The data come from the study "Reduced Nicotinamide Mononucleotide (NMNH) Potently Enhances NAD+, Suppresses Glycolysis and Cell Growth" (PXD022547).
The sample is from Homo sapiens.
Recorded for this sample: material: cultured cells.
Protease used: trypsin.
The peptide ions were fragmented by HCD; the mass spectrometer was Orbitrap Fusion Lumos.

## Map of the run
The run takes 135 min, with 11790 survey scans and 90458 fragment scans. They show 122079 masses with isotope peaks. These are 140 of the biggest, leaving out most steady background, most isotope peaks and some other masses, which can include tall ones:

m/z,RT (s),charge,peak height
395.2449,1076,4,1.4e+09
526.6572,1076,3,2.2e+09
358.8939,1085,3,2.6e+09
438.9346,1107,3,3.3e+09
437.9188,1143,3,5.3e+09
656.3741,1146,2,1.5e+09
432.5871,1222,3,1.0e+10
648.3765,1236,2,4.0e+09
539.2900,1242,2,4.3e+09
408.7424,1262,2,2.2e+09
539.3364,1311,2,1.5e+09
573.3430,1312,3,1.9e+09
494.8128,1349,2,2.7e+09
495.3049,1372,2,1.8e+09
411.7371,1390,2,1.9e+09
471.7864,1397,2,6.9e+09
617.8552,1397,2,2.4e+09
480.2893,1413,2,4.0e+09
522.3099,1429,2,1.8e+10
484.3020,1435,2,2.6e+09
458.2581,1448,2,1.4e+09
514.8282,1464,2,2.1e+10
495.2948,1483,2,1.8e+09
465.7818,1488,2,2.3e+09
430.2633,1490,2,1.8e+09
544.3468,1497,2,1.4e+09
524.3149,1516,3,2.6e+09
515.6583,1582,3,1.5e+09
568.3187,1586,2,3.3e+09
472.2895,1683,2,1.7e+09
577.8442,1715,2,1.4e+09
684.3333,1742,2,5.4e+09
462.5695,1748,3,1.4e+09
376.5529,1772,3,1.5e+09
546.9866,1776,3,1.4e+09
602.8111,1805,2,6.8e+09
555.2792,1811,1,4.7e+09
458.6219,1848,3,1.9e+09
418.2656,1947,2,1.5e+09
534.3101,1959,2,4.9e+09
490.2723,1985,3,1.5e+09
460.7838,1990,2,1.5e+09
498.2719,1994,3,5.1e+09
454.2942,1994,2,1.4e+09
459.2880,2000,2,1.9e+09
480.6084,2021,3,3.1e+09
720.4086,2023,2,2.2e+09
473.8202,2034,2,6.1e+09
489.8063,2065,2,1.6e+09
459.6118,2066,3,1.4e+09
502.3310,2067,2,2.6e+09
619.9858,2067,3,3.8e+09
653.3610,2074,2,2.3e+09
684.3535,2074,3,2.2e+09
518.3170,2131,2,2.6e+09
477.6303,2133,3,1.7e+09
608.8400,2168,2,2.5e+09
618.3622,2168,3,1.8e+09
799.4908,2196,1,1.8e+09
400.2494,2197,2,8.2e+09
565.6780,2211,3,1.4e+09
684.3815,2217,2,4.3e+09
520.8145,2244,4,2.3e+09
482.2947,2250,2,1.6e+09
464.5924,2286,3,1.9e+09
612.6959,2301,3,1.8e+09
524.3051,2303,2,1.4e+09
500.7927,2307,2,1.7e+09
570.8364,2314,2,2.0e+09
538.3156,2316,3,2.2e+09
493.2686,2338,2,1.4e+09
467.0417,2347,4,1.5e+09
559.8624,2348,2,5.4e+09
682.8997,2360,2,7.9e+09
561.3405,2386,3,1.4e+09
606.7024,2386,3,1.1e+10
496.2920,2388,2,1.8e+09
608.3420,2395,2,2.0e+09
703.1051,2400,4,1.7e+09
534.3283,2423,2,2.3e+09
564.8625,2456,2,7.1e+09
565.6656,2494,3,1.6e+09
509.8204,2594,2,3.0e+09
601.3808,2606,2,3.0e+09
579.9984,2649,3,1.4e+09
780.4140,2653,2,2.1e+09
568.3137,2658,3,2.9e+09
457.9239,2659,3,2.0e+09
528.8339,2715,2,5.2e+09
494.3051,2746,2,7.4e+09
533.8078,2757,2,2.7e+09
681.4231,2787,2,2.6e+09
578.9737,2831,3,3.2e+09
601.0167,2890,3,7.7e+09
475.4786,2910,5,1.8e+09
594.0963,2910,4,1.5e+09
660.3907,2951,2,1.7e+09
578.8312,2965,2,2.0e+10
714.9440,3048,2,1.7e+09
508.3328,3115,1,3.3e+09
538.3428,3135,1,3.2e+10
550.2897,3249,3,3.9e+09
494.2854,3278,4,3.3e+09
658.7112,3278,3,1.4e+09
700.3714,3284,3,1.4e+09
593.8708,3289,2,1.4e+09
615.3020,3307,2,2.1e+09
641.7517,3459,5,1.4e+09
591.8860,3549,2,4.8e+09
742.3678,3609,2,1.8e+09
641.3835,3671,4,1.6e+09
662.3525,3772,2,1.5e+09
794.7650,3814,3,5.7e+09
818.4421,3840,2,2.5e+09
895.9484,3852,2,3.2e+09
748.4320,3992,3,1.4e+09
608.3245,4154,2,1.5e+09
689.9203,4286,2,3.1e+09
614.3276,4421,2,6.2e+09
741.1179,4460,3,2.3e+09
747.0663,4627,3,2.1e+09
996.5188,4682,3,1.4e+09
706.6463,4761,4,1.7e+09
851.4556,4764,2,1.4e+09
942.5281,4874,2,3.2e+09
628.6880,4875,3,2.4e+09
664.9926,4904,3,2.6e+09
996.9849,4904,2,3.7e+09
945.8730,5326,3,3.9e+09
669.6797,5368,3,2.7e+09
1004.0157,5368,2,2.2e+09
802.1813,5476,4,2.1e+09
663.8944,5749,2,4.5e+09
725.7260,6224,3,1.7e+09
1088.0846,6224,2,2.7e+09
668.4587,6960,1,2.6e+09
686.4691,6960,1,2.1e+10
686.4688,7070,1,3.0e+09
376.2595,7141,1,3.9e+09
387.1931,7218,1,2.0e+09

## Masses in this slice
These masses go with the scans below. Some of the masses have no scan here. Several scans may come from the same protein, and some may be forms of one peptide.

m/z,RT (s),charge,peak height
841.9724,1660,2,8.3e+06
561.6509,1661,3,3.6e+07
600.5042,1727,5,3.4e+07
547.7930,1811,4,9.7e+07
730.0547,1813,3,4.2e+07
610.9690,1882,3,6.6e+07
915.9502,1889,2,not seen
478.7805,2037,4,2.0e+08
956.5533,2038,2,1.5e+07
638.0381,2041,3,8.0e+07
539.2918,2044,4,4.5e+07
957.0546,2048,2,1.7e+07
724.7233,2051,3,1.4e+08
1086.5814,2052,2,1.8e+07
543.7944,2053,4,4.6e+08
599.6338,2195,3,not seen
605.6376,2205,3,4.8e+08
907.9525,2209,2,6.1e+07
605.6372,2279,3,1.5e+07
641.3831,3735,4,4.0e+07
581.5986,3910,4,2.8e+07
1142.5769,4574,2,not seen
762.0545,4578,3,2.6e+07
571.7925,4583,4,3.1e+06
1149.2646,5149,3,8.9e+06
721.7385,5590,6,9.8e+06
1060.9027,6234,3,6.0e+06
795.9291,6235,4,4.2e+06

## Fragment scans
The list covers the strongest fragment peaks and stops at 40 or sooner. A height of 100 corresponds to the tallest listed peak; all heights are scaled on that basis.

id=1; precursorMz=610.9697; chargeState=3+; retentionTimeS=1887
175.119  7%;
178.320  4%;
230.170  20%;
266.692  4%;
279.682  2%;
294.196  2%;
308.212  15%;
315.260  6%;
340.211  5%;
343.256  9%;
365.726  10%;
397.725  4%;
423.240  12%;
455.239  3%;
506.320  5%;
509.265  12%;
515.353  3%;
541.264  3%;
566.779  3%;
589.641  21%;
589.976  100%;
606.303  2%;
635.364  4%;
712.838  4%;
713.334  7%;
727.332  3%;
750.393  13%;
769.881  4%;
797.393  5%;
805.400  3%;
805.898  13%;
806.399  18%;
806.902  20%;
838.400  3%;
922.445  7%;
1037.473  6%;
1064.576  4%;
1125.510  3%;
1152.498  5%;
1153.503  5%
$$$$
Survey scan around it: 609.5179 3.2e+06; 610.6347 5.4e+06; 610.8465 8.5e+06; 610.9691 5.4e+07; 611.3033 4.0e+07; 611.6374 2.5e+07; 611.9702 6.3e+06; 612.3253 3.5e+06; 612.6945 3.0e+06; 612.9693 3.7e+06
Identified fragments: 175.12 = y1 +R; 266.69 = y2(2+) +K(+229.16); 340.21 = y3(2+) +M(+15.99); 397.73 = y4(2+) +D; 455.24 = y5(2+) +D; 541.26 = y7(2+) +GD; 343.26 = b1 +(+229.16)-I; 506.32 = b2 +Y; 635.36 = b3 +E; 750.39 = b4 +D; 922.45 = b6 +GD; 1037.47 = b7 +D; 1152.50 = b8 +D; 515.35 = y2-NH3; 308.21 = y3-CH4SO(2+); 365.73 = y4-CH4SO(2+); 423.24 = y5-CH4SO(2+); 509.27 = y7-CH4SO(2+); 315.26 = a1; 589.64 = precursor-CH4SO(3+); 230.17 = tag ion; 1153.50 = b8 M+1
Best match: (+229.16)-IYEDGDDDM(+15.99)K(+229.16)R (prob. 99%)
From: Calcyclin-binding protein (CACYBP, Q9HB71)

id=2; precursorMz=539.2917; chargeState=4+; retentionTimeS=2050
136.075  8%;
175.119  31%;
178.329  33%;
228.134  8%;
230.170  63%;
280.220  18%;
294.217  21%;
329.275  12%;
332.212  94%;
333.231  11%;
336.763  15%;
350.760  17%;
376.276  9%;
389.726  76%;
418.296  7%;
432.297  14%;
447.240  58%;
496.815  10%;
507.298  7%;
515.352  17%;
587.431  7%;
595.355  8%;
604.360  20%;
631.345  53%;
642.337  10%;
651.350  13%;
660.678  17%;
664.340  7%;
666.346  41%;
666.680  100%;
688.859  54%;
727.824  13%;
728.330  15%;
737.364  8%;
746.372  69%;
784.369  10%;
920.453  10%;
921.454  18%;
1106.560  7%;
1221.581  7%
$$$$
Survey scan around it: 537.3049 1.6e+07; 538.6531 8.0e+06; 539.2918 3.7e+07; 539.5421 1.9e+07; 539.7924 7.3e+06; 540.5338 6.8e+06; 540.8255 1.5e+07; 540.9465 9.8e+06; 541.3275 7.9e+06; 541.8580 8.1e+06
Identified fragments: 175.12 = y1 +R; 332.21 = y3(2+) +MK(+229.16); 389.73 = y4(2+) +D; 447.24 = y5(2+) +D; 727.82 = y10(2+); 784.37 = y11(2+) +I; 587.43 = b1 +(+229.16)-K(+229.16); 294.22 = b1(2+); 350.76 = b2(2+) +I; 496.82 = b4(2+) +YE; 631.35 = b7(2+) +DGD(-18.01); 688.86 = b8(2+) +D; 746.37 = b9(2+) +D; 660.68 = b11(3+) +MK(+229.16); 515.35 = y2-NH3; 737.36 = b9-H2O(2+); 136.08 = imm(Y); 230.17 = tag ion; 728.33 = y10(2+) M+1
Best match: (+229.16)-K(+229.16)IYEDGD(-18.01)DDMK(+229.16)R (prob. 45%); or (+229.16)-K(+229.16)IYED(-18.01)GDDDMK(+229.16)R (prob. 45%)
From: Calcyclin-binding protein (CACYBP, Q9HB71)

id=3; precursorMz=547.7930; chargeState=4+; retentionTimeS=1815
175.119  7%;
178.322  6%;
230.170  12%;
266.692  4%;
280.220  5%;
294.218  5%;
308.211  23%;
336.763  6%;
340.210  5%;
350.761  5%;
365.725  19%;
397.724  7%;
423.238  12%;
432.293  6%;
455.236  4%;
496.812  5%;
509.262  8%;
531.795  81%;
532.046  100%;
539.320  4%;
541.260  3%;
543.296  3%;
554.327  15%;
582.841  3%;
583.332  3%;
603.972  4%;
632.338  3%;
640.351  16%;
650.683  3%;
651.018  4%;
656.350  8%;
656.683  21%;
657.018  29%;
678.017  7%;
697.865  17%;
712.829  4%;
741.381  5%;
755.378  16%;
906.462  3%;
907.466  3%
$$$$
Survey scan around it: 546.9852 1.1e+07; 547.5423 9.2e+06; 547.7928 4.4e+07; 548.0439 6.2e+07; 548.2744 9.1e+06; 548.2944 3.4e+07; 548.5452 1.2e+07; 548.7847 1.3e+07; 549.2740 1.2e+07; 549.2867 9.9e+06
Relative to scan 1, this peptide measures about 357.26 Da heavier. Recurring here: scan 1's y1, y2(2+), y3(2+), y4(2+), y5(2+) and y7(2+).
Identified fragments: 175.12 = y1 +R; 266.69 = y2(2+) +K(+229.16); 340.21 = y3(2+) +M(+15.99); 397.72 = y4(2+) +D; 455.24 = y5(2+) +D; 541.26 = y7(2+) +GD; 294.22 = b1(2+) +(+229.16)-K(+229.16); 350.76 = b2(2+) +I; 432.29 = b3(2+) +Y; 496.81 = b4(2+) +E; 554.33 = b5(2+) +D; 582.84 = b6(2+) +G; 640.35 = b7(2+) +D; 697.87 = b8(2+) +D; 755.38 = b9(2+) +D; 308.21 = y3-CH4SO(2+); 365.73 = y4-CH4SO(2+); 423.24 = y5-CH4SO(2+); 509.26 = y7-CH4SO(2+); 531.80 = precursor-CH4SO(4+); 543.30 = precursor-H2O(4+); 230.17 = tag ion; 532.05 = precursor-CH4SO(4+) M+1
Best match: (+229.16)-K(+229.16)IYEDGDDDM(+15.99)K(+229.16)R (prob. 99%)
From: Calcyclin-binding protein (CACYBP, Q9HB71)

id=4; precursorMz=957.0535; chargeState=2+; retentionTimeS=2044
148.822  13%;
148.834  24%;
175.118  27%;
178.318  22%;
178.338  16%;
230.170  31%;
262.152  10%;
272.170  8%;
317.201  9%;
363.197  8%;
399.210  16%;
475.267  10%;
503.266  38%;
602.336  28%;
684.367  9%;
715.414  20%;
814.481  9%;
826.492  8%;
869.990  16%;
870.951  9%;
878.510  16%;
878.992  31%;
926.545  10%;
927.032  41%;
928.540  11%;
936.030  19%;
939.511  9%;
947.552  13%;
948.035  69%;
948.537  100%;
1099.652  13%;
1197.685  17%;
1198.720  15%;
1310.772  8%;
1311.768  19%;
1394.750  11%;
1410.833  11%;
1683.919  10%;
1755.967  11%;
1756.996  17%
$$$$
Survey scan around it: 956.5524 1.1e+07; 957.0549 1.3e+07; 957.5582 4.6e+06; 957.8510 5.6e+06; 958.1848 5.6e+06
Identified fragments: 175.12 = y1 +R; 262.15 = y2 +S; 399.21 = y3 +H; 1197.69 = y8; 1310.77 = y9 +L; 317.20 = b1 +(+229.16)-S; 503.27 = b3 +GE; 602.34 = b4 +V; 715.41 = b5 +L; 814.48 = b6 +V; 928.54 = b7 +N; 475.27 = a3; 947.55 = precursor-H2O(2+); 948.04 = precursor-NH3(2+); 230.17 = tag ion; 948.54 = precursor-NH3(2+) M+1; 1311.77 = y9 M+1
Best match: (+229.16)-SGEVLVNVK(+229.16)EHSR picked at isotope +1 (prob. 99%)
From: Eukaryotic translation initiation factor 3 subunit I (EIF3I, Q13347)

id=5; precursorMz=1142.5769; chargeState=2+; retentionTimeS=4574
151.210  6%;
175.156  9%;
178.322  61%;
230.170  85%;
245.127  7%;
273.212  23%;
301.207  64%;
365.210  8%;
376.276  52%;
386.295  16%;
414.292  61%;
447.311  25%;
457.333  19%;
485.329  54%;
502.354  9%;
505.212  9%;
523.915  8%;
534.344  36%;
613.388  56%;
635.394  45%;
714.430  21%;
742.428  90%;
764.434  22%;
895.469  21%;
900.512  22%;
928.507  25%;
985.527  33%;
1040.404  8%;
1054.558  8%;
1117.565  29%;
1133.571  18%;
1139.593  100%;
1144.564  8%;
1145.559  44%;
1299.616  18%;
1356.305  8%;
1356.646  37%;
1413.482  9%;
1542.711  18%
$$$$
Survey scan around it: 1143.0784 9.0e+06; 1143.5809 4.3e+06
Identified fragments: 376.28 = y1 +K(+229.16); 447.31 = y2 +A; 534.34 = y3 +S; 635.39 = y4 +T; 764.43 = y5 +E; 895.47 = y6 +M; 1139.59 = y8 +PF; 1299.62 = y9 +C(+57.02); 1356.65 = y10 +G; 1542.71 = y11 +W; 301.21 = b1 +(+229.16)-A; 414.29 = b2 +L; 485.33 = b3 +A; 613.39 = b4 +Q; 742.43 = b5 +E; 928.51 = b6 +W; 985.53 = b7 +G; 1145.56 = b8 +C(+57.02); 273.21 = a1; 386.30 = a2; 457.33 = a3; 714.43 = a5; 900.51 = a6; 1117.57 = a8; 1133.57 = precursor-H2O(2+); 245.13 = int. PF; 505.21 = int. PFME; 230.17 = tag ion
Best match: (+229.16)-ALAQEWGC(+57.02)PFMETSAK(+229.16) (prob. 99%)
From: Ras-related protein Rap-2c (RAP2C, Q9Y3L5)

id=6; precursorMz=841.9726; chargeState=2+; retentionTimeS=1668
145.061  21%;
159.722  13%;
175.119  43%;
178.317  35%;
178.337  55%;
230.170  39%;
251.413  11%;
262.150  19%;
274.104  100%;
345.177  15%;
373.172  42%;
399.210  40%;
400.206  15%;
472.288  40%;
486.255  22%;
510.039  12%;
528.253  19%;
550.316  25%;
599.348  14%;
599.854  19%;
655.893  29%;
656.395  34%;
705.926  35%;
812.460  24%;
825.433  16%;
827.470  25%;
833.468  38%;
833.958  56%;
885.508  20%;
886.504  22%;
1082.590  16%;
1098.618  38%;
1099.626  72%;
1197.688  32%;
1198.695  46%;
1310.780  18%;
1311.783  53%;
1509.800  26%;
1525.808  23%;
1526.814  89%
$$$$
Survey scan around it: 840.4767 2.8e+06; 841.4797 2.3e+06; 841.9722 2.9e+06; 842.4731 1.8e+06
Identified fragments: 175.12 = y1 +R; 262.15 = y2 +S; 399.21 = y3 +H; 528.25 = y4 +E; 885.51 = y5 +K(+229.16); 1098.62 = y7 +NV; 1197.69 = y8 +V; 599.35 = y8(2+); 1310.78 = y9 +L; 655.89 = y9(2+); 145.06 = b2 +SG; 274.10 = b3 +E; 373.17 = b4 +V; 486.26 = b5 +L; 345.18 = a4; 230.17 = tag ion; 599.85 = y8(2+) M+1; 656.40 = y9(2+) M+1; 886.50 = y5 M+1; 1198.70 = y8 M+1
Best match: SGEVLVNVK(+229.16)EHSR (prob. 99%)
From: Eukaryotic translation initiation factor 3 subunit I (EIF3I, Q13347)

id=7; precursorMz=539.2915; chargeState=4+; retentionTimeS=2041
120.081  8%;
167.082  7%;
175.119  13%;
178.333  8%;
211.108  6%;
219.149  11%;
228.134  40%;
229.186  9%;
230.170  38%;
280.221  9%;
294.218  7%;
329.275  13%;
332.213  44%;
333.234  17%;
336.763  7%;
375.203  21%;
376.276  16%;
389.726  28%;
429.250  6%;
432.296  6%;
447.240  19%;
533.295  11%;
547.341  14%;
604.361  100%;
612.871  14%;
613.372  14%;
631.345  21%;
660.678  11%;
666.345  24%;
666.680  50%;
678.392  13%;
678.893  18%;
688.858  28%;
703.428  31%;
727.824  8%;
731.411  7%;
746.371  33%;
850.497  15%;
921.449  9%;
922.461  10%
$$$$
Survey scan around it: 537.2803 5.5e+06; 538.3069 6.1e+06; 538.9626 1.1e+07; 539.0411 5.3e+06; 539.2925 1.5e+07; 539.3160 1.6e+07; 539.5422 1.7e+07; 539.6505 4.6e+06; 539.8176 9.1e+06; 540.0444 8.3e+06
Identified fragments: 175.12 = y1 +R; 332.21 = y3(2+) +MK(+229.16); 389.73 = y4(2+) +D; 447.24 = y5(2+) +D; 727.82 = y10(2+); 294.22 = b1(2+) +(+229.16)-K(+229.16); 432.30 = b3(2+) +IY; 631.35 = b7(2+); 688.86 = b8(2+) +D; 746.37 = b9(2+) +D; 660.68 = b11(3+) +MK(+229.16); 230.17 = tag ion
Best match: (+229.16)-K(+229.16)IYEDGD(-18.01)DDMK(+229.16)R (prob. 40%); or (+229.16)-K(+229.16)IYED(-18.01)GDDDMK(+229.16)R (prob. 40%); or (+229.16)-K(+229.16)IYE(-18.01)DGDDDMK(+229.16)R (prob. 10%)
From: Calcyclin-binding protein (CACYBP, Q9HB71)

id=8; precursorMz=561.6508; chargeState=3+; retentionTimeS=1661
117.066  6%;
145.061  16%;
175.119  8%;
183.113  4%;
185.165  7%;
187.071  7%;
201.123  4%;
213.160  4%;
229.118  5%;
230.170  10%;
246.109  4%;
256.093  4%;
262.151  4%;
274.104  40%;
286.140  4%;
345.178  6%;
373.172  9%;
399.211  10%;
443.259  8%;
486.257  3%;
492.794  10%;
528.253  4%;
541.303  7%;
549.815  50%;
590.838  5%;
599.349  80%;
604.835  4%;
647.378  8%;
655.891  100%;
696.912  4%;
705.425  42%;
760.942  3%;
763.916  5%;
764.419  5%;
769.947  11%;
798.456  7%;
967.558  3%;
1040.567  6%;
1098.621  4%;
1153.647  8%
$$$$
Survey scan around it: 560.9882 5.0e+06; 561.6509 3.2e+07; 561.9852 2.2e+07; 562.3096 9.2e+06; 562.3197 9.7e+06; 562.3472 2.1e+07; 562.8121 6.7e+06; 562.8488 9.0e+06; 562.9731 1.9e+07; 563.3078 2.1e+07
The same neutral mass as scan 6, in a different charge state and at about the same time. Shared peaks include scan 6's b5, y1, y2, y3, y4, y7, y8(2+) and y9(2+).
Identified fragments: 175.12 = y1 +R; 262.15 = y2 +S; 399.21 = y3 +H; 528.25 = y4 +E; 443.26 = y5(2+) +K(+229.16); 492.79 = y6(2+) +V; 1098.62 = y7 +N; 549.82 = y7(2+); 599.35 = y8(2+) +V; 655.89 = y9(2+) +L; 705.43 = y10(2+) +V; 769.95 = y11(2+) +E; 798.46 = y12(2+) +G; 145.06 = b2 +SG; 274.10 = b3 +E; 373.17 = b4 +V; 486.26 = b5 +L; 967.56 = y6-NH3; 541.30 = y7-NH3(2+); 590.84 = y8-NH3(2+); 647.38 = y9-NH3(2+); 696.91 = y10-NH3(2+); 760.94 = y11-H2O(2+); 256.09 = b3-H2O; 117.07 = a2; 246.11 = a3; 345.18 = a4; 185.17 = int. VL-CO; 187.07 = int. GE; 201.12 = int. EV-CO; 213.16 = int. VL; 229.12 = int. EV; 286.14 = int. GEV; 230.17 = tag ion
Best match: SGEVLVNVK(+229.16)EHSR (prob. 99%)
From: Eukaryotic translation initiation factor 3 subunit I (EIF3I, Q13347)

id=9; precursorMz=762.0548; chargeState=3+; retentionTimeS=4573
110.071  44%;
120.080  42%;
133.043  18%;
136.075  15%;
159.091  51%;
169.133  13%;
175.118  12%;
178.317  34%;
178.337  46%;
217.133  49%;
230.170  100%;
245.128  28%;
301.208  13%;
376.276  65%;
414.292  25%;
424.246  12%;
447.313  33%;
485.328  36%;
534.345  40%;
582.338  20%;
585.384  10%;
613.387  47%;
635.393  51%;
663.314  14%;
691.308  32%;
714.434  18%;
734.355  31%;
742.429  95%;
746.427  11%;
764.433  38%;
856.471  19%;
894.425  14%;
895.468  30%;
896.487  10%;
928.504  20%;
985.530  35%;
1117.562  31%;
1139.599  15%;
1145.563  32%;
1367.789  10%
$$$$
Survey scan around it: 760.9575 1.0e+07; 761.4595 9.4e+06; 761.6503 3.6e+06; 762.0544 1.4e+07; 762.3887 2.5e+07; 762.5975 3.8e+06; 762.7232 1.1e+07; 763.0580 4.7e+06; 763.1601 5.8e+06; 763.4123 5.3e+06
Same neutral mass as scan 5, at another charge and at about the same time. Shared peaks include that scan's b8, y1, y2, y3, y4, y5, y6 and y8.
Identified fragments: 376.28 = y1 +K(+229.16); 447.31 = y2 +A; 534.35 = y3 +S; 635.39 = y4 +T; 764.43 = y5 +E; 895.47 = y6 +M; 1139.60 = y8 +PF; 301.21 = b1 +(+229.16)-A; 414.29 = b2 +L; 485.33 = b3 +A; 613.39 = b4 +Q; 742.43 = b5 +E; 928.50 = b6 +W; 985.53 = b7 +G; 1145.56 = b8 +C(+57.02); 746.43 = y5-H2O; 714.43 = a5; 1117.56 = a8; 217.13 = int. PF-CO; 245.13 = int. PF; 120.08 = imm(F); 133.04 = imm(C(cam)); 159.09 = imm(W); 230.17 = tag ion
Best match: (+229.16)-ALAQEWGC(+57.02)PFMETSAK(+229.16) (prob. 99%)
From: Ras-related protein Rap-2c (RAP2C, Q9Y3L5)

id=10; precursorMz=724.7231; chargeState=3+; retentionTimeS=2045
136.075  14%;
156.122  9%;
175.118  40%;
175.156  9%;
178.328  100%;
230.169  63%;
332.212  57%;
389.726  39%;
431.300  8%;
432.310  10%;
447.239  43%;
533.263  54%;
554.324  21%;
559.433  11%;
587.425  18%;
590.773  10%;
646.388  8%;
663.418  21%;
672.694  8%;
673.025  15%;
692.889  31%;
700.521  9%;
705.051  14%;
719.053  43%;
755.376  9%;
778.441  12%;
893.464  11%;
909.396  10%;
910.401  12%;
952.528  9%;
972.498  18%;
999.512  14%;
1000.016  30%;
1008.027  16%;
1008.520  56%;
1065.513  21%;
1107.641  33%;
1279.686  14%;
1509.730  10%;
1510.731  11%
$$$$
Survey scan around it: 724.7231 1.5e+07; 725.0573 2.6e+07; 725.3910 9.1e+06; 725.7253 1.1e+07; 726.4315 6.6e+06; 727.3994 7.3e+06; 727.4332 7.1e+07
Against scan 3, the neutral mass is about 16.00 Da lighter. Recurring here: scan 3's b5(2+), b9(2+) and y1. Shifted by that mass, divided by the ion's charge: that scan's y3(2+) to 332.21, y4(2+) to 389.73, y5(2+) to 447.24, y7(2+) to 533.26.
Identified fragments: 175.12 = y1 +R; 663.42 = y3 +MK(+229.16); 332.21 = y3(2+); 778.44 = y4 +D; 389.73 = y4(2+); 893.46 = y5 +D; 447.24 = y5(2+); 1065.51 = y7 +GD; 533.26 = y7(2+); 590.77 = y8(2+) +D; 587.43 = b1 +(+229.16)-K(+229.16); 700.52 = b2 +I; 1107.64 = b5 +YED; 554.32 = b5(2+); 1279.69 = b7 +GD; 1509.73 = b9 +DD; 755.38 = b9(2+); 999.51 = b11(2+) +MK(+229.16); 646.39 = y3-NH3; 559.43 = a1; 719.05 = precursor-NH3(3+); 136.08 = imm(Y); 230.17 = tag ion; 1000.02 = b11(2+) M+1; 1510.73 = b9 M+1
Best match: (+229.16)-K(+229.16)IYEDGDDDMK(+229.16)R (prob. 99%)
From: Calcyclin-binding protein (CACYBP, Q9HB71)

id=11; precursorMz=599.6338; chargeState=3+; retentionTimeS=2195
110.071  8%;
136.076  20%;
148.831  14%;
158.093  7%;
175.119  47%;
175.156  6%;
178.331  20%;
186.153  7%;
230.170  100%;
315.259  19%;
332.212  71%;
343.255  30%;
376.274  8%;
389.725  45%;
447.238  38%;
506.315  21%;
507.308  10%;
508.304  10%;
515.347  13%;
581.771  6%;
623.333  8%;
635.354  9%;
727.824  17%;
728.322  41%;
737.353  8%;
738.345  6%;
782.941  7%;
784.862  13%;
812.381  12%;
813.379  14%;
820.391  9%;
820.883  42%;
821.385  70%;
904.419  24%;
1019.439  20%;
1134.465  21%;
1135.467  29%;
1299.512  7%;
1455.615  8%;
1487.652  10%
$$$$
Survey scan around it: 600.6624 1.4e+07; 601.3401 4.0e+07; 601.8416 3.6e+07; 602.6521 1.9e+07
Identified fragments: 175.12 = y1 +R; 332.21 = y3(2+) +MK(+229.16); 389.73 = y4(2+) +D; 447.24 = y5(2+) +D; 581.77 = y8(2+) +D(-18.01)GD; 727.82 = y10(2+) +YE; 343.26 = b1 +(+229.16)-I; 506.32 = b2 +Y; 635.35 = b3 +E; 904.42 = b6 +D(-18.01)GD; 1019.44 = b7 +D; 1134.47 = b8 +D; 158.09 = y1-NH3; 515.35 = y2-NH3; 315.26 = a1; 136.08 = imm(Y); 230.17 = tag ion; 1135.47 = b8 M+1
Best match: (+229.16)-IYED(-18.01)GDDDMK(+229.16)R (prob. 45%); or (+229.16)-IYEDGD(-18.01)DDMK(+229.16)R (prob. 45%)
From: Calcyclin-binding protein (CACYBP, Q9HB71)

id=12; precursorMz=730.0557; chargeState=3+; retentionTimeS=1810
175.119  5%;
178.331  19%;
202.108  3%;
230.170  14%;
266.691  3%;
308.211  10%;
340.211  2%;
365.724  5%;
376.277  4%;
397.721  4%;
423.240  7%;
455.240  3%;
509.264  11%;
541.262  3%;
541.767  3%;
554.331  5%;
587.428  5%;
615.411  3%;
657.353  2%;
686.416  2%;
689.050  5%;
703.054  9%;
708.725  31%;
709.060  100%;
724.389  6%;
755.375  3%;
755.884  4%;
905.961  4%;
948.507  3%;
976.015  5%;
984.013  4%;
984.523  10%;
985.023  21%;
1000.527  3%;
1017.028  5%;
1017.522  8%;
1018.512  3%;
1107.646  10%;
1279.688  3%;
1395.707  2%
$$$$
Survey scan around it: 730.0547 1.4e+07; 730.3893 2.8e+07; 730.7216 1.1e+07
Same neutral mass as scan 3, in a different charge state and at about the same time. Recurring here: scan 3's b5(2+), b9(2+), y1, y2(2+), y3(2+), y4(2+), y5(2+) and y7(2+).
Identified fragments: 175.12 = y1 +R; 266.69 = y2(2+) +K(+229.16); 340.21 = y3(2+) +M(+15.99); 397.72 = y4(2+) +D; 455.24 = y5(2+) +D; 541.26 = y7(2+) +GD; 587.43 = b1 +(+229.16)-K(+229.16); 1107.65 = b5; 554.33 = b5(2+); 1279.69 = b7 +GD; 755.38 = b9(2+) +DD; 615.41 = y3-CH4SO; 308.21 = y3-CH4SO(2+); 365.72 = y4-CH4SO(2+); 423.24 = y5-CH4SO(2+); 1017.52 = y7-CH4SO; 509.26 = y7-CH4SO(2+); 708.73 = precursor-CH4SO(3+); 724.39 = precursor-NH3(3+); 230.17 = tag ion; 541.77 = y7(2+) M+1; 755.88 = b9(2+) M+1
Best match: (+229.16)-K(+229.16)IYEDGDDDM(+15.99)K(+229.16)R (prob. 90%)
From: Calcyclin-binding protein (CACYBP, Q9HB71)

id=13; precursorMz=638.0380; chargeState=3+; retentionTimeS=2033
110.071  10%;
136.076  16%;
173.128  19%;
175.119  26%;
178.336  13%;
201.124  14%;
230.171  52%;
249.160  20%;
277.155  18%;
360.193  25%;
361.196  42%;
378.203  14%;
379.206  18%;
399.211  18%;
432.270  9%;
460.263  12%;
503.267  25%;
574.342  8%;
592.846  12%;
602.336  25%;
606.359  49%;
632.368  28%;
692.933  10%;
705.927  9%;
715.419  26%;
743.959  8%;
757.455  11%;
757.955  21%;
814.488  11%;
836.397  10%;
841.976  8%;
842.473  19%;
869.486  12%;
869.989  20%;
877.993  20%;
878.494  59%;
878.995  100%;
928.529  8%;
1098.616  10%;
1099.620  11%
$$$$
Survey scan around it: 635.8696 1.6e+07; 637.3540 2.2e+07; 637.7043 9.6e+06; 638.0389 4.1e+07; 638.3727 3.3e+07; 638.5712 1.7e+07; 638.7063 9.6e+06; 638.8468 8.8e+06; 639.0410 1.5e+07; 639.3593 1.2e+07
Compared with scan 6, the neutral mass is about 229.16 Da heavier. Recurring here: scan 6's y1, y3 and y7. Moved by the same mass: scan 6's b3 to 503.27, b4 to 602.34, b5 to 715.42.
Identified fragments: 175.12 = y1 +R; 399.21 = y3 +HS; 1098.62 = y7; 503.27 = b3 +(+229.16)-SGE; 602.34 = b4 +V; 715.42 = b5 +L; 814.49 = b6 +V; 928.53 = b7 +N; 692.93 = b9(2+) +VK(+229.16); 757.46 = b10(2+) +E; 574.34 = a4; 632.37 = precursor-NH3(3+); 110.07 = imm(H); 230.17 = tag ion; 1099.62 = y7 M+1
Best match: (+229.16)-SGEVLVNVK(+229.16)EHSR (prob. 99%)
From: Eukaryotic translation initiation factor 3 subunit I (EIF3I, Q13347)

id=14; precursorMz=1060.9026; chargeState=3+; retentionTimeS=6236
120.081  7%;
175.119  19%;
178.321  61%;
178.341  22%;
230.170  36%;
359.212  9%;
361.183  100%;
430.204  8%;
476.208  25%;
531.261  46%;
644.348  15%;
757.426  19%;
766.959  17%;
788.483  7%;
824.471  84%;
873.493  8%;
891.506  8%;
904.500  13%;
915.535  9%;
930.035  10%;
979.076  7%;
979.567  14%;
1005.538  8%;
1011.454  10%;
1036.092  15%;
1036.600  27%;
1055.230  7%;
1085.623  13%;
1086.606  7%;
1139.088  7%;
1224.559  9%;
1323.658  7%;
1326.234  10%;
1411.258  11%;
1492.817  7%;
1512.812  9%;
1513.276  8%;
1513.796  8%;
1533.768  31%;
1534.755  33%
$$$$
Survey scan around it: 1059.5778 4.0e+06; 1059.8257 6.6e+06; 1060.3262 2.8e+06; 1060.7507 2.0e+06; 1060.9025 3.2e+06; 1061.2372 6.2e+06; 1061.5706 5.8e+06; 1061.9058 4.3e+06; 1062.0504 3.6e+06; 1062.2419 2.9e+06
Identified fragments: 175.12 = y1 +R; 361.18 = y3 +GE; 476.21 = y4 +N(+0.98); 1011.45 = y8; 1224.56 = y10 +NV; 1533.77 = y13 +PIV; 359.21 = b1 +(+229.16)-E; 531.26 = b3 +GD; 644.35 = b4 +L; 757.43 = b5 +L; 904.50 = b6 +F; 1005.54 = b7 +T; 766.96 = b10(2+) +VAK(+229.16); 824.47 = b11(2+) +D; 979.08 = b14(2+) +PIV; 1036.09 = b15(2+) +N; 1085.62 = b16(2+) +V; 1086.61 = b8-H2O; 1055.23 = precursor-NH3(3+); 120.08 = imm(F); 230.17 = tag ion; 1036.60 = b15(2+) M+1
Best match: (+229.16)-EGDLLFTVAK(+229.16)DPIVNVWYSVN(+0.98)GER (prob. 99%)
From: Eukaryotic translation initiation factor 3 subunit I (EIF3I, Q13347)

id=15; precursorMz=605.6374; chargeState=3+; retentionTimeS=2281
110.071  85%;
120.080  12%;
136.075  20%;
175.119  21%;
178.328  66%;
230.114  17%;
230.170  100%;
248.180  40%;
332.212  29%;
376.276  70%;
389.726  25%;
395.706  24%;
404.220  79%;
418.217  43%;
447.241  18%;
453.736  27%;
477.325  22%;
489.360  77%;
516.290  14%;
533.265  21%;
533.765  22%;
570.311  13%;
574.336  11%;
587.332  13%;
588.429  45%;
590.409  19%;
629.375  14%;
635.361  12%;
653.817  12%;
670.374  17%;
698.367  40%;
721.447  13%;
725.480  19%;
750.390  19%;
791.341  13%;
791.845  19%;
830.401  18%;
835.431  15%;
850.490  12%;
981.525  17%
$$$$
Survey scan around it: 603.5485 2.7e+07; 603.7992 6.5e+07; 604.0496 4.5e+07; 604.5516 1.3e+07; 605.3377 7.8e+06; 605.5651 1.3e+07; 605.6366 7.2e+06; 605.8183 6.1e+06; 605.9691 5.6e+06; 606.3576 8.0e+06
Against scan 1, the neutral mass is about 16.00 Da lighter. The peaks in common include that scan's b3, b4 and y1. Moved by the same mass, divided by the ion's charge: that scan's y3(2+) to 332.21, y4(2+) to 389.73, y5(2+) to 447.24, y7(2+) to 533.27.
Identified fragments: 175.12 = y1 +R; 332.21 = y3(2+) +MK(+229.16); 389.73 = y4(2+) +D; 447.24 = y5(2+) +D; 533.27 = y7(2+) +GD; 635.36 = b3 +(+229.16)-IYE; 750.39 = b4 +D; 136.08 = imm(Y); 230.17 = tag ion; 533.77 = y7(2+) M+1
Best match: (+229.16)-IYEDGDDDMK(+229.16)R (prob. 90%)
From: Calcyclin-binding protein (CACYBP, Q9HB71)

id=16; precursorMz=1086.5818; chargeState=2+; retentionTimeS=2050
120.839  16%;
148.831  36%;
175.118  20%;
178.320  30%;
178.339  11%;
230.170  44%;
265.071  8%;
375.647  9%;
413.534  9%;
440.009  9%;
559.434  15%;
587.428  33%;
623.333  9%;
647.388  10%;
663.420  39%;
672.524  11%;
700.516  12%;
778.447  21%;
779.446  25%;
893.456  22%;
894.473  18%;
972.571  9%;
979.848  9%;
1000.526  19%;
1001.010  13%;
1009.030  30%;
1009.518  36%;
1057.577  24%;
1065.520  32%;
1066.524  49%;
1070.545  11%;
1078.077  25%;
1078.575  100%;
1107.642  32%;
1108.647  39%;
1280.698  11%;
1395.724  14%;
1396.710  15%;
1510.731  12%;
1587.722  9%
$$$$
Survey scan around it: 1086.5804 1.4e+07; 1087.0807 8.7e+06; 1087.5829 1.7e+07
Same neutral mass as scan 10, at another charge and at about the same time. The peaks in common include that scan's b1, b2, b5, y1, y3, y4, y5 and y7.
Identified fragments: 175.12 = y1 +R; 663.42 = y3 +MK(+229.16); 778.45 = y4 +D; 893.46 = y5 +D; 1065.52 = y7 +GD; 587.43 = b1 +(+229.16)-K(+229.16); 700.52 = b2 +I; 1107.64 = b5 +YED; 559.43 = a1; 672.52 = a2; 1078.08 = precursor-NH3(2+); 230.17 = tag ion; 1108.65 = b5 M+1
Best match: (+229.16)-K(+229.16)IYEDGDDDMK(+229.16)R (prob. 99%)
From: Calcyclin-binding protein (CACYBP, Q9HB71)

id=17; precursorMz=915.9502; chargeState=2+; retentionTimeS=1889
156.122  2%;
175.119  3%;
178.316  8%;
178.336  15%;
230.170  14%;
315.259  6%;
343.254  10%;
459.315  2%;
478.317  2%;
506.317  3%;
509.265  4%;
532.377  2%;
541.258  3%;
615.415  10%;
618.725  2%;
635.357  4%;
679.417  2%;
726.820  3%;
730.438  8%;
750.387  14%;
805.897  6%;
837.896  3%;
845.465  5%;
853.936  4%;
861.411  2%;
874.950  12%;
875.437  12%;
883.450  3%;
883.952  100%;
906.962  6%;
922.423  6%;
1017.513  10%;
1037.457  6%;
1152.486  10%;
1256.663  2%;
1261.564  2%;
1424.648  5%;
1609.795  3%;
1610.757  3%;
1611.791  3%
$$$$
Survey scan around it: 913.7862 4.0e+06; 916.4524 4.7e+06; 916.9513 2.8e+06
Same neutral mass as scan 1, at another charge and at about the same time. Shared peaks include that scan's b1, b2, b3, b4, b7, b8, y1 and y7(2+).
Identified fragments: 175.12 = y1 +R; 532.38 = y2 +K(+229.16); 679.42 = y3 +M(+15.99); 541.26 = y7(2+); 343.25 = b1 +(+229.16)-I; 506.32 = b2 +Y; 635.36 = b3 +E; 750.39 = b4 +D; 922.42 = b6 +GD; 1037.46 = b7 +D; 1152.49 = b8 +D; 615.42 = y3-CH4SO; 730.44 = y4-CH4SO; 845.47 = y5-CH4SO; 1017.51 = y7-CH4SO; 1424.65 = y10-CH4SO; 315.26 = a1; 478.32 = a2; 883.95 = precursor-CH4SO(2+); 230.17 = tag ion
Best match: (+229.16)-IYEDGDDDM(+15.99)K(+229.16)R (prob. 99%)
From: Calcyclin-binding protein (CACYBP, Q9HB71)

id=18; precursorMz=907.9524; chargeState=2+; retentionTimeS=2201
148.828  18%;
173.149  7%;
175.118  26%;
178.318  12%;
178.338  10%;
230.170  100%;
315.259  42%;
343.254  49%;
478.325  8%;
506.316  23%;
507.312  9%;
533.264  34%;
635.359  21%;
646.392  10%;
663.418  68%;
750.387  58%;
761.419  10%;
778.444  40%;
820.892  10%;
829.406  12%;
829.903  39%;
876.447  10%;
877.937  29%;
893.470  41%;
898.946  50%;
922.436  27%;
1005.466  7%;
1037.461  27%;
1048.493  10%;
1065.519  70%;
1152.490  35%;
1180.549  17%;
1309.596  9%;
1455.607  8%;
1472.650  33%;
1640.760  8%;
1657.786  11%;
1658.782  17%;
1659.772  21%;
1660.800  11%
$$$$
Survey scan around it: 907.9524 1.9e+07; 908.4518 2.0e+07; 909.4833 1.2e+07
The same neutral mass as scan 15, in a different charge state. Recurring here: scan 15's b3, b4, y1 and y7(2+).
Identified fragments: 175.12 = y1 +R; 663.42 = y3 +MK(+229.16); 778.44 = y4 +D; 893.47 = y5 +D; 1065.52 = y7 +GD; 533.26 = y7(2+); 1180.55 = y8 +D; 1309.60 = y9 +E; 1472.65 = y10 +Y; 343.25 = b1 +(+229.16)-I; 506.32 = b2 +Y; 635.36 = b3 +E; 750.39 = b4 +D; 922.44 = b6 +GD; 1037.46 = b7 +D; 1152.49 = b8 +D; 820.89 = b10(2+) +MK(+229.16); 646.39 = y3-NH3; 761.42 = y4-NH3; 876.45 = y5-NH3; 1048.49 = y7-NH3; 315.26 = a1; 478.33 = a2; 898.95 = precursor-H2O(2+); 230.17 = tag ion
Best match: (+229.16)-IYEDGDDDMK(+229.16)R (prob. 99%)
From: Calcyclin-binding protein (CACYBP, Q9HB71)

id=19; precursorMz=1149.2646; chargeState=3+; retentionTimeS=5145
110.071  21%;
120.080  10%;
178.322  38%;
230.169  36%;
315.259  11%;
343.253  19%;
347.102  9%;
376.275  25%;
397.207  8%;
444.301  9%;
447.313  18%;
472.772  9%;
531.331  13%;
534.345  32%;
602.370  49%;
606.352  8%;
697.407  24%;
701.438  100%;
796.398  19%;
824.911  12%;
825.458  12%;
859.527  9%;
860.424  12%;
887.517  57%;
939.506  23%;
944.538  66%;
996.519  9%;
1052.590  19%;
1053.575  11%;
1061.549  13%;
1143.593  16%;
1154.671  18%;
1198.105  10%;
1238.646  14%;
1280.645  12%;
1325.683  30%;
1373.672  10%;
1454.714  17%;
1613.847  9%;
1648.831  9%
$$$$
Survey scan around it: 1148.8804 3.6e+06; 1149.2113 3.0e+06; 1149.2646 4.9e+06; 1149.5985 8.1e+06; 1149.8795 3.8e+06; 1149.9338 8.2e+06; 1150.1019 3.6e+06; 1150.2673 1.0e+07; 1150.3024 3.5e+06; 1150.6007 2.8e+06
Identified fragments: 376.28 = y1 +K(+229.16); 447.31 = y2 +A; 534.35 = y3 +S; 697.41 = y4 +Y; 825.46 = y5 +Q; 939.51 = y6 +N; 1052.59 = y7 +L; 1238.65 = y9 +GE; 1325.68 = y10 +S; 1454.71 = y11 +E; 796.40 = y12(2+) +H; 1648.83 = y13 +G; 824.91 = y13(2+); 860.42 = y14(2+) +A; 343.25 = b1 +(+229.16)-I; 444.30 = b2 +T; 531.33 = b3 +S; 602.37 = b4 +A; 701.44 = b5 +V; 887.52 = b6 +W; 944.54 = b7 +G; 1154.67 = b9 +PL; 1613.85 = b13; 996.52 = b17(2+); 315.26 = a1; 859.53 = a6; 1143.59 = precursor-NH3(3+); 347.10 = int. GEC(+57.02); 397.21 = int. PLGE; 110.07 = imm(H); 230.17 = tag ion
Best match: (+229.16)-ITSAVWGPLGEC(+57.02)IIAGHESGELNQYSAK(+229.16) (prob. 99%)
From: Eukaryotic translation initiation factor 3 subunit I (EIF3I, Q13347)

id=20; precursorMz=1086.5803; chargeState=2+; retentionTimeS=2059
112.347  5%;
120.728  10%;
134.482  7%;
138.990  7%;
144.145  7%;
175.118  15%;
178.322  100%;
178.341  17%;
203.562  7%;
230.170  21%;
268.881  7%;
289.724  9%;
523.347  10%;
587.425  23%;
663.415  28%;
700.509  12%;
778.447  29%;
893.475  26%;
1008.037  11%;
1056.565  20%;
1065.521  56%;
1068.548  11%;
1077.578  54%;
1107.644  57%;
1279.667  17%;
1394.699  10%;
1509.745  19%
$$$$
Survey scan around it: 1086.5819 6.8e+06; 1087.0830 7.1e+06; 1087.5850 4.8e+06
Same neutral mass as scan 10, in a different charge state and at about the same time. Recurring here: that scan's b2, b5, b9, y1, y3, y4, y5 and y7.
Identified fragments: 175.12 = y1 +R; 663.42 = y3 +MK(+229.16); 778.45 = y4 +D; 893.48 = y5 +D; 1065.52 = y7 +GD; 587.43 = b1 +(+229.16)-K(+229.16); 700.51 = b2 +I; 1107.64 = b5 +YED; 1394.70 = b8 +GDD; 1509.75 = b9 +D; 1077.58 = precursor-H2O(2+); 230.17 = tag ion
Best match: (+229.16)-K(+229.16)IYEDGDDDMK(+229.16)R (prob. 99%)
From: Calcyclin-binding protein (CACYBP, Q9HB71)

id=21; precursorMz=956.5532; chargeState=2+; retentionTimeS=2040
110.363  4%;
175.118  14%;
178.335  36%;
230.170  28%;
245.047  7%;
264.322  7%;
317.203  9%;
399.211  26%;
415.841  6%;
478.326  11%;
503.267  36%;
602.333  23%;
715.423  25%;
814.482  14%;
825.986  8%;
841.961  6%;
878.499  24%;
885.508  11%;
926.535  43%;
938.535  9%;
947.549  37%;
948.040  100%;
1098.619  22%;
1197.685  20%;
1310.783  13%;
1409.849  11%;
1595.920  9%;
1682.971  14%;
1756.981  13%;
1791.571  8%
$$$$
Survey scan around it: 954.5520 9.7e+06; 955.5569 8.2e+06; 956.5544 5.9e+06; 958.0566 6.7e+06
Same neutral mass as scan 13, in a different charge state and at about the same time. Recurring here: scan 13's b3, b4, b5, b6, y1, y3 and y7.
Identified fragments: 175.12 = y1 +R; 399.21 = y3 +HS; 885.51 = y5 +K(+229.16)E; 1098.62 = y7 +NV; 1197.69 = y8 +V; 1310.78 = y9 +L; 1409.85 = y10 +V; 1595.92 = y12 +GE; 317.20 = b1 +(+229.16)-S; 503.27 = b3 +GE; 602.33 = b4 +V; 715.42 = b5 +L; 814.48 = b6 +V; 825.99 = b11(2+); 947.55 = precursor-H2O(2+); 948.04 = precursor-NH3(2+); 230.17 = tag ion
Best match: (+229.16)-SGEVLVNVK(+229.16)EHSR (prob. 99%)
From: Eukaryotic translation initiation factor 3 subunit I (EIF3I, Q13347)

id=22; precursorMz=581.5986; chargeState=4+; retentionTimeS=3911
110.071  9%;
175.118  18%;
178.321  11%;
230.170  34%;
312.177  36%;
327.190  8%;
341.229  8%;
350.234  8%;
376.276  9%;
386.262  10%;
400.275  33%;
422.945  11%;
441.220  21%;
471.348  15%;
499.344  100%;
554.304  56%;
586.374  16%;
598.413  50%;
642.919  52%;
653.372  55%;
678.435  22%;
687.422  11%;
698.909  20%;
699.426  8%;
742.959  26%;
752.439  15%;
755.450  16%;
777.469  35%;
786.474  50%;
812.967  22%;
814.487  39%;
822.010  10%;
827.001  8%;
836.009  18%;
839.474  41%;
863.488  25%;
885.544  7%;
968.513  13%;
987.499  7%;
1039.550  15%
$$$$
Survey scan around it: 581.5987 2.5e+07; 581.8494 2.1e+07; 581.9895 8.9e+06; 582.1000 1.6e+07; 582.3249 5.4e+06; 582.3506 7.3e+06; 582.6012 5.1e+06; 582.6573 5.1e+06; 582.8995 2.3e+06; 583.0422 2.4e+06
Identified fragments: 175.12 = y1 +R; 312.18 = y2 +H; 441.22 = y3 +E; 554.30 = y4 +L; 653.37 = y5 +V; 327.19 = y5(2+); 752.44 = y6 +V; 839.47 = y7 +S; 968.51 = y8 +E; 1039.55 = y9 +A; 698.91 = y10(2+) +K(+229.16); 755.45 = y11(2+) +L; 812.97 = y12(2+) +D; 863.49 = y13(2+) +T; 400.28 = b2 +(+229.16)-GL; 499.34 = b3 +V; 598.41 = b4 +V; 814.49 = b6 +TD; 642.92 = b8(2+) +LK(+229.16); 678.44 = b9(2+) +A; 742.96 = b10(2+) +E; 786.47 = b11(2+) +S; 836.01 = b12(2+) +V; 885.54 = b13(2+) +V; 777.47 = b11-H2O(2+); 827.00 = b12-H2O(2+); 471.35 = a3; 586.37 = int. DLK(+229.16); 687.42 = int. TDLK(+229.16); 110.07 = imm(H); 230.17 = tag ion
Best match: (+229.16)-GLVVTDLK(+229.16)AESVVLEHR (prob. 99%)
From: Chitinase domain-containing protein 1 (CHID1, Q9BWS9)

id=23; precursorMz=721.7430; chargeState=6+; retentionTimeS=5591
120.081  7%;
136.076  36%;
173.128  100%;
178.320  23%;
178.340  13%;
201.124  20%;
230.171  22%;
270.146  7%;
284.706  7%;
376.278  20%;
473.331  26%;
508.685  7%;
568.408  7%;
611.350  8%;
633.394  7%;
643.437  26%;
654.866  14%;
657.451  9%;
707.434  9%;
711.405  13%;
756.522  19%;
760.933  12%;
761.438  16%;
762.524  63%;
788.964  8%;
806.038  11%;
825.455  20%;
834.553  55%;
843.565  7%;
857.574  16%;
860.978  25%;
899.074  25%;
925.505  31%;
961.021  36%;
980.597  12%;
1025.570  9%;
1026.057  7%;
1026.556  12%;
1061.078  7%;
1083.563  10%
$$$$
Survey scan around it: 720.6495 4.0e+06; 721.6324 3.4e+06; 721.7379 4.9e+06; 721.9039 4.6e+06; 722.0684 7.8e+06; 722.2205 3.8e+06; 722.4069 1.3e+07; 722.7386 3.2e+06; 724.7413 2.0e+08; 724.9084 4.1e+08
Identified fragments: 376.28 = y1 +K(+229.16); 120.08 = imm(F); 136.08 = imm(Y); 230.17 = tag ion
Best match: (+229.16)-NGQGFILVYSLVNQQSFQDIK(+229.16)PM(+15.99)RDQIVRVK(+229.16) picked at isotope +1 (prob. 55%)
From: Ras-related protein Rap-2c (RAP2C, Q9Y3L5), if the peptide is right

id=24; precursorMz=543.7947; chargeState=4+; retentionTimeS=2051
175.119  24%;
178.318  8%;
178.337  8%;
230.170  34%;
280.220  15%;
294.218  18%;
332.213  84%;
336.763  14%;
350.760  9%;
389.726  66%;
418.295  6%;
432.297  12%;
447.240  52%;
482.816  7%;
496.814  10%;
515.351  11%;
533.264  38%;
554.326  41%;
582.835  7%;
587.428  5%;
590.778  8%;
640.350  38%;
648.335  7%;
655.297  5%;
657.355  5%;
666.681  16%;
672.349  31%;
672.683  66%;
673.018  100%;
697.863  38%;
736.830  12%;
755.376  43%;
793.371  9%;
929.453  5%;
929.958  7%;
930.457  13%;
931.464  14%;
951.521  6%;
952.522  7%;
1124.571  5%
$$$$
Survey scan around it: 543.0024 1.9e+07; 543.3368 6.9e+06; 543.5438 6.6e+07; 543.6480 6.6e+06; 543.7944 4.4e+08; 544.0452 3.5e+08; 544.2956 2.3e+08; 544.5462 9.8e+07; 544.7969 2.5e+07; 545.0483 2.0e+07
Same neutral mass as scan 10, in a different charge state and at about the same time. Recurring here: that scan's b5(2+), b9(2+), y1, y3(2+), y4(2+), y5(2+), y7(2+) and y8(2+).
Identified fragments: 175.12 = y1 +R; 332.21 = y3(2+) +MK(+229.16); 389.73 = y4(2+) +D; 447.24 = y5(2+) +D; 533.26 = y7(2+) +GD; 590.78 = y8(2+) +D; 655.30 = y9(2+) +E; 736.83 = y10(2+) +Y; 793.37 = y11(2+) +I; 587.43 = b1 +(+229.16)-K(+229.16); 294.22 = b1(2+); 350.76 = b2(2+) +I; 496.81 = b4(2+) +YE; 554.33 = b5(2+) +D; 582.84 = b6(2+) +G; 640.35 = b7(2+) +D; 697.86 = b8(2+) +D; 755.38 = b9(2+) +D; 666.68 = b11(3+) +MK(+229.16); 515.35 = y2-NH3; 230.17 = tag ion
Best match: (+229.16)-K(+229.16)IYEDGDDDMK(+229.16)R (prob. 99%)
From: Calcyclin-binding protein (CACYBP, Q9HB71)

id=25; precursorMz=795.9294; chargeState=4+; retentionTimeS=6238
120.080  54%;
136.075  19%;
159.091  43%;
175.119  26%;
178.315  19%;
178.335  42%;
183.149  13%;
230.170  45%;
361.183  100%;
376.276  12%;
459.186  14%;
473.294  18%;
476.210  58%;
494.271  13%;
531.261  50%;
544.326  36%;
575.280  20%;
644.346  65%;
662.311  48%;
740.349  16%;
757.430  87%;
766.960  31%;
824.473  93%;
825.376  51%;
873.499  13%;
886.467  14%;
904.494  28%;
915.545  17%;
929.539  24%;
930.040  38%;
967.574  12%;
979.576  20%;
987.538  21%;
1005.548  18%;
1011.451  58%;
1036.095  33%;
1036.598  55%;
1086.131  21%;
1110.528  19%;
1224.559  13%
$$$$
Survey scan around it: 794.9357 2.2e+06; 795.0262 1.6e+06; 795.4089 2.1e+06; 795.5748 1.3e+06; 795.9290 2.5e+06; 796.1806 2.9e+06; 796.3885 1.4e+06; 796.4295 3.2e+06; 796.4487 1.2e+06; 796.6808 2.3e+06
The same neutral mass as scan 14, at another charge and at about the same time. Recurring here: that scan's b10(2+), b11(2+), b15(2+), y1, y3, y4, y8 and y10.
Identified fragments: 175.12 = y1 +R; 361.18 = y3 +GE; 476.21 = y4 +N(+0.98); 575.28 = y5 +V; 662.31 = y6 +S; 825.38 = y7 +Y; 1011.45 = y8 +W; 1110.53 = y9 +V; 1224.56 = y10 +N; 531.26 = b3 +(+229.16)-EGD; 644.35 = b4 +L; 757.43 = b5 +L; 904.49 = b6 +F; 1005.55 = b7 +T; 766.96 = b10(2+) +VAK(+229.16); 824.47 = b11(2+) +D; 929.54 = b13(2+) +PI; 1036.10 = b15(2+) +VN; 459.19 = y4-NH3; 987.54 = b7-H2O; 473.29 = int. K(+229.16)D; 544.33 = int. AK(+229.16)D; 120.08 = imm(F); 136.08 = imm(Y); 159.09 = imm(W); 230.17 = tag ion; 930.04 = b13(2+) M+1; 1036.60 = b15(2+) M+1
Best match: (+229.16)-EGDLLFTVAK(+229.16)DPIVNVWYSVN(+0.98)GER (prob. 99%)
From: Eukaryotic translation initiation factor 3 subunit I (EIF3I, Q13347)

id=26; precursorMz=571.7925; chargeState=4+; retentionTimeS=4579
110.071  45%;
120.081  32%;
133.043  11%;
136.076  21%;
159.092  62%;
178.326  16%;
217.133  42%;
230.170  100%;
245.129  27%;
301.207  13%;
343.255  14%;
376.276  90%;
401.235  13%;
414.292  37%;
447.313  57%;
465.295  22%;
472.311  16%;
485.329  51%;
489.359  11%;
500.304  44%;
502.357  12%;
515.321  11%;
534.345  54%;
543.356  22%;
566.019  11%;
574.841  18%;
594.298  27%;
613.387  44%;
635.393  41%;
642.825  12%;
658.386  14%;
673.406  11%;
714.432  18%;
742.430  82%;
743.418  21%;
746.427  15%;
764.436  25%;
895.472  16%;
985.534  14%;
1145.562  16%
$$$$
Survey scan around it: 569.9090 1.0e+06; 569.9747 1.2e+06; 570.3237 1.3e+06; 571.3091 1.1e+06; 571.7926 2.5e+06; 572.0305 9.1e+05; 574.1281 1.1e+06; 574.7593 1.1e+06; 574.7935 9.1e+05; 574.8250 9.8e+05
Same neutral mass as scan 5, in a different charge state and at about the same time. Recurring here: that scan's b7, b8, y1, y2, y3, y4, y5 and y6.
Identified fragments: 376.28 = y1 +K(+229.16); 447.31 = y2 +A; 534.35 = y3 +S; 635.39 = y4 +T; 764.44 = y5 +E; 895.47 = y6 +M; 301.21 = b1 +(+229.16)-A; 414.29 = b2 +L; 485.33 = b3 +A; 613.39 = b4 +Q; 742.43 = b5 +E; 985.53 = b7 +WG; 1145.56 = b8 +C(+57.02); 746.43 = y5-H2O; 714.43 = a5; 217.13 = int. PF-CO; 245.13 = int. PF; 120.08 = imm(F); 133.04 = imm(C(cam)); 159.09 = imm(W); 230.17 = tag ion
Best match: (+229.16)-ALAQEWGC(+57.02)PFMETSAK(+229.16) (prob. 99%)
From: Ras-related protein Rap-2c (RAP2C, Q9Y3L5)

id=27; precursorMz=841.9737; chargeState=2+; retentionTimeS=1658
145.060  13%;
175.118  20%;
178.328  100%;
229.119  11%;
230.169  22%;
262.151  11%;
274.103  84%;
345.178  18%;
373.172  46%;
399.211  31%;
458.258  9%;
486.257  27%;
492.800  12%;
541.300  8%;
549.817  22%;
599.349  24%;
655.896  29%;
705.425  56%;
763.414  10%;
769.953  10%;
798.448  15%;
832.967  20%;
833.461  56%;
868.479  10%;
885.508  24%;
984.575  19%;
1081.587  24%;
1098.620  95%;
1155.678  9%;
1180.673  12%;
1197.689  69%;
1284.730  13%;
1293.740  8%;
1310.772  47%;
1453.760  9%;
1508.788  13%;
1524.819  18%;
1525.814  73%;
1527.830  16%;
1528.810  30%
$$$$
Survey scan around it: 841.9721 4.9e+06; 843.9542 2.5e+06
Same precursor as scan 6 and at about the same time. Recurring here: scan 6's y2, y3, y5, y7, y8, y8(2+), y9 and y9(2+).
Identified fragments: 175.12 = y1 +R; 262.15 = y2 +S; 399.21 = y3 +H; 885.51 = y5 +K(+229.16)E; 984.58 = y6 +V; 492.80 = y6(2+); 1098.62 = y7 +N; 549.82 = y7(2+); 1197.69 = y8 +V; 599.35 = y8(2+); 1310.77 = y9 +L; 655.90 = y9(2+); 705.43 = y10(2+) +V; 769.95 = y11(2+) +E; 145.06 = b2 +SG; 274.10 = b3 +E; 373.17 = b4 +V; 486.26 = b5 +L; 798.45 = b8 +VNV; 1155.68 = b9 +K(+229.16); 1284.73 = b10 +E; 868.48 = y5-NH3; 1081.59 = y7-NH3; 541.30 = y7-NH3(2+); 1180.67 = y8-NH3; 1293.74 = y9-NH3; 345.18 = a4; 458.26 = a5; 832.97 = precursor-H2O(2+); 833.46 = precursor-NH3(2+); 229.12 = int. EV; 230.17 = tag ion
Best match: SGEVLVNVK(+229.16)EHSR (prob. 99%)
From: Eukaryotic translation initiation factor 3 subunit I (EIF3I, Q13347)

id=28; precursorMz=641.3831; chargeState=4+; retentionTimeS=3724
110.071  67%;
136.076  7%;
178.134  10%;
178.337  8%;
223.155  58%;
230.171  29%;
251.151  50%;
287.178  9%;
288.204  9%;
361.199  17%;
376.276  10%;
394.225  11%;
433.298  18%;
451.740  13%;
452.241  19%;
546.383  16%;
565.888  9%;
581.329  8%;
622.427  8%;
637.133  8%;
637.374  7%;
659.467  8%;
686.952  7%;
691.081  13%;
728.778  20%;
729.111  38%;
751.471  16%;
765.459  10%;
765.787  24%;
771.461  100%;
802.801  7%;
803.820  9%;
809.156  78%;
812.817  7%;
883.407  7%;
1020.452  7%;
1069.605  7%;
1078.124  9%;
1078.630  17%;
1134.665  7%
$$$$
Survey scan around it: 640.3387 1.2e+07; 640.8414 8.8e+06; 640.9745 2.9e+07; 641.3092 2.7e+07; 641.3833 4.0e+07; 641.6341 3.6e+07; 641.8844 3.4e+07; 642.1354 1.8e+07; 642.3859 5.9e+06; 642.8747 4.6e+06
Identified fragments: -
Best match: unknown

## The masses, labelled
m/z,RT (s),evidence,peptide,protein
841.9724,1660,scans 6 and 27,SGEVLVNVK(+229.16)EHSR,EIF3I
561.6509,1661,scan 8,SGEVLVNVK(+229.16)EHSR,EIF3I
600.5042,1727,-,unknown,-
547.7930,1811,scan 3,(+229.16)-K(+229.16)IYEDGDDDM(+15.99)K(+229.16)R,CACYBP
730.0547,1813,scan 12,(+229.16)-K(+229.16)IYEDGDDDM(+15.99)K(+229.16)R,CACYBP
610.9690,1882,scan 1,(+229.16)-IYEDGDDDM(+15.99)K(+229.16)R,CACYBP
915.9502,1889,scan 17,(+229.16)-IYEDGDDDM(+15.99)K(+229.16)R,CACYBP
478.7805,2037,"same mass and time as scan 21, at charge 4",(+229.16)-SGEVLVNVK(+229.16)EHSR,EIF3I
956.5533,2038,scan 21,(+229.16)-SGEVLVNVK(+229.16)EHSR,EIF3I
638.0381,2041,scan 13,(+229.16)-SGEVLVNVK(+229.16)EHSR,EIF3I
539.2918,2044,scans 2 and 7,(+229.16)-K(+229.16)IYEDGD(-18.01)DDMK(+229.16)R (site uncertain),CACYBP
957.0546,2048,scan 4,(+229.16)-SGEVLVNVK(+229.16)EHSR picked at isotope +1,EIF3I
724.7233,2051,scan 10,(+229.16)-K(+229.16)IYEDGDDDMK(+229.16)R,CACYBP
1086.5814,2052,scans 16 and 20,(+229.16)-K(+229.16)IYEDGDDDMK(+229.16)R,CACYBP
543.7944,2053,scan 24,(+229.16)-K(+229.16)IYEDGDDDMK(+229.16)R,CACYBP
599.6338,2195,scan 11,(+229.16)-IYED(-18.01)GDDDMK(+229.16)R (site uncertain),CACYBP
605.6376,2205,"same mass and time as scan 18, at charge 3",(+229.16)-IYEDGDDDMK(+229.16)R,CACYBP
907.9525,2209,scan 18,(+229.16)-IYEDGDDDMK(+229.16)R,CACYBP
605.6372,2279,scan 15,(+229.16)-IYEDGDDDMK(+229.16)R,CACYBP
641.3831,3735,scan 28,unknown,-
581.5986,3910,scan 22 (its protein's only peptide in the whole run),(+229.16)-GLVVTDLK(+229.16)AESVVLEHR,CHID1 (rests on one peptide)
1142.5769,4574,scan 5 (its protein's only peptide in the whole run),(+229.16)-ALAQEWGC(+57.02)PFMETSAK(+229.16),RAP2C (rests on one peptide)
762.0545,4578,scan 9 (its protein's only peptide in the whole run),(+229.16)-ALAQEWGC(+57.02)PFMETSAK(+229.16),RAP2C (rests on one peptide)
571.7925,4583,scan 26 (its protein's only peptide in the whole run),(+229.16)-ALAQEWGC(+57.02)PFMETSAK(+229.16),RAP2C (rests on one peptide)
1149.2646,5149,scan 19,(+229.16)-ITSAVWGPLGEC(+57.02)IIAGHESGELNQYSAK(+229.16),EIF3I
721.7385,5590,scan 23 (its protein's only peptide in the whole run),(+229.16)-NGQGFILVYSLVNQQSFQDIK(+229.16)PM(+15.99)RDQIVRVK(+229.16) picked at isotope +1 (uncertain),"RAP2C, if the peptide is right (rests on one peptide)"
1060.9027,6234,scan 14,(+229.16)-EGDLLFTVAK(+229.16)DPIVNVWYSVN(+0.98)GER,EIF3I
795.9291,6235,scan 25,(+229.16)-EGDLLFTVAK(+229.16)DPIVNVWYSVN(+0.98)GER,EIF3I

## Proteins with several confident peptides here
- Scans 1, 2, 3, 7, 10, 11, 12, 15, 16, 17, 18, 20 and 24: 2 peptides of Calcyclin-binding protein (CACYBP, Q9HB71). These scans cover residues 197-208 of its 228 residues.
- Scans 4, 6, 8, 13, 14, 19, 21, 25 and 27: 3 peptides of Eukaryotic translation initiation factor 3 subunit I (EIF3I, Q13347). These scans cover residues 21-44 and 149-189 of its 325 residues.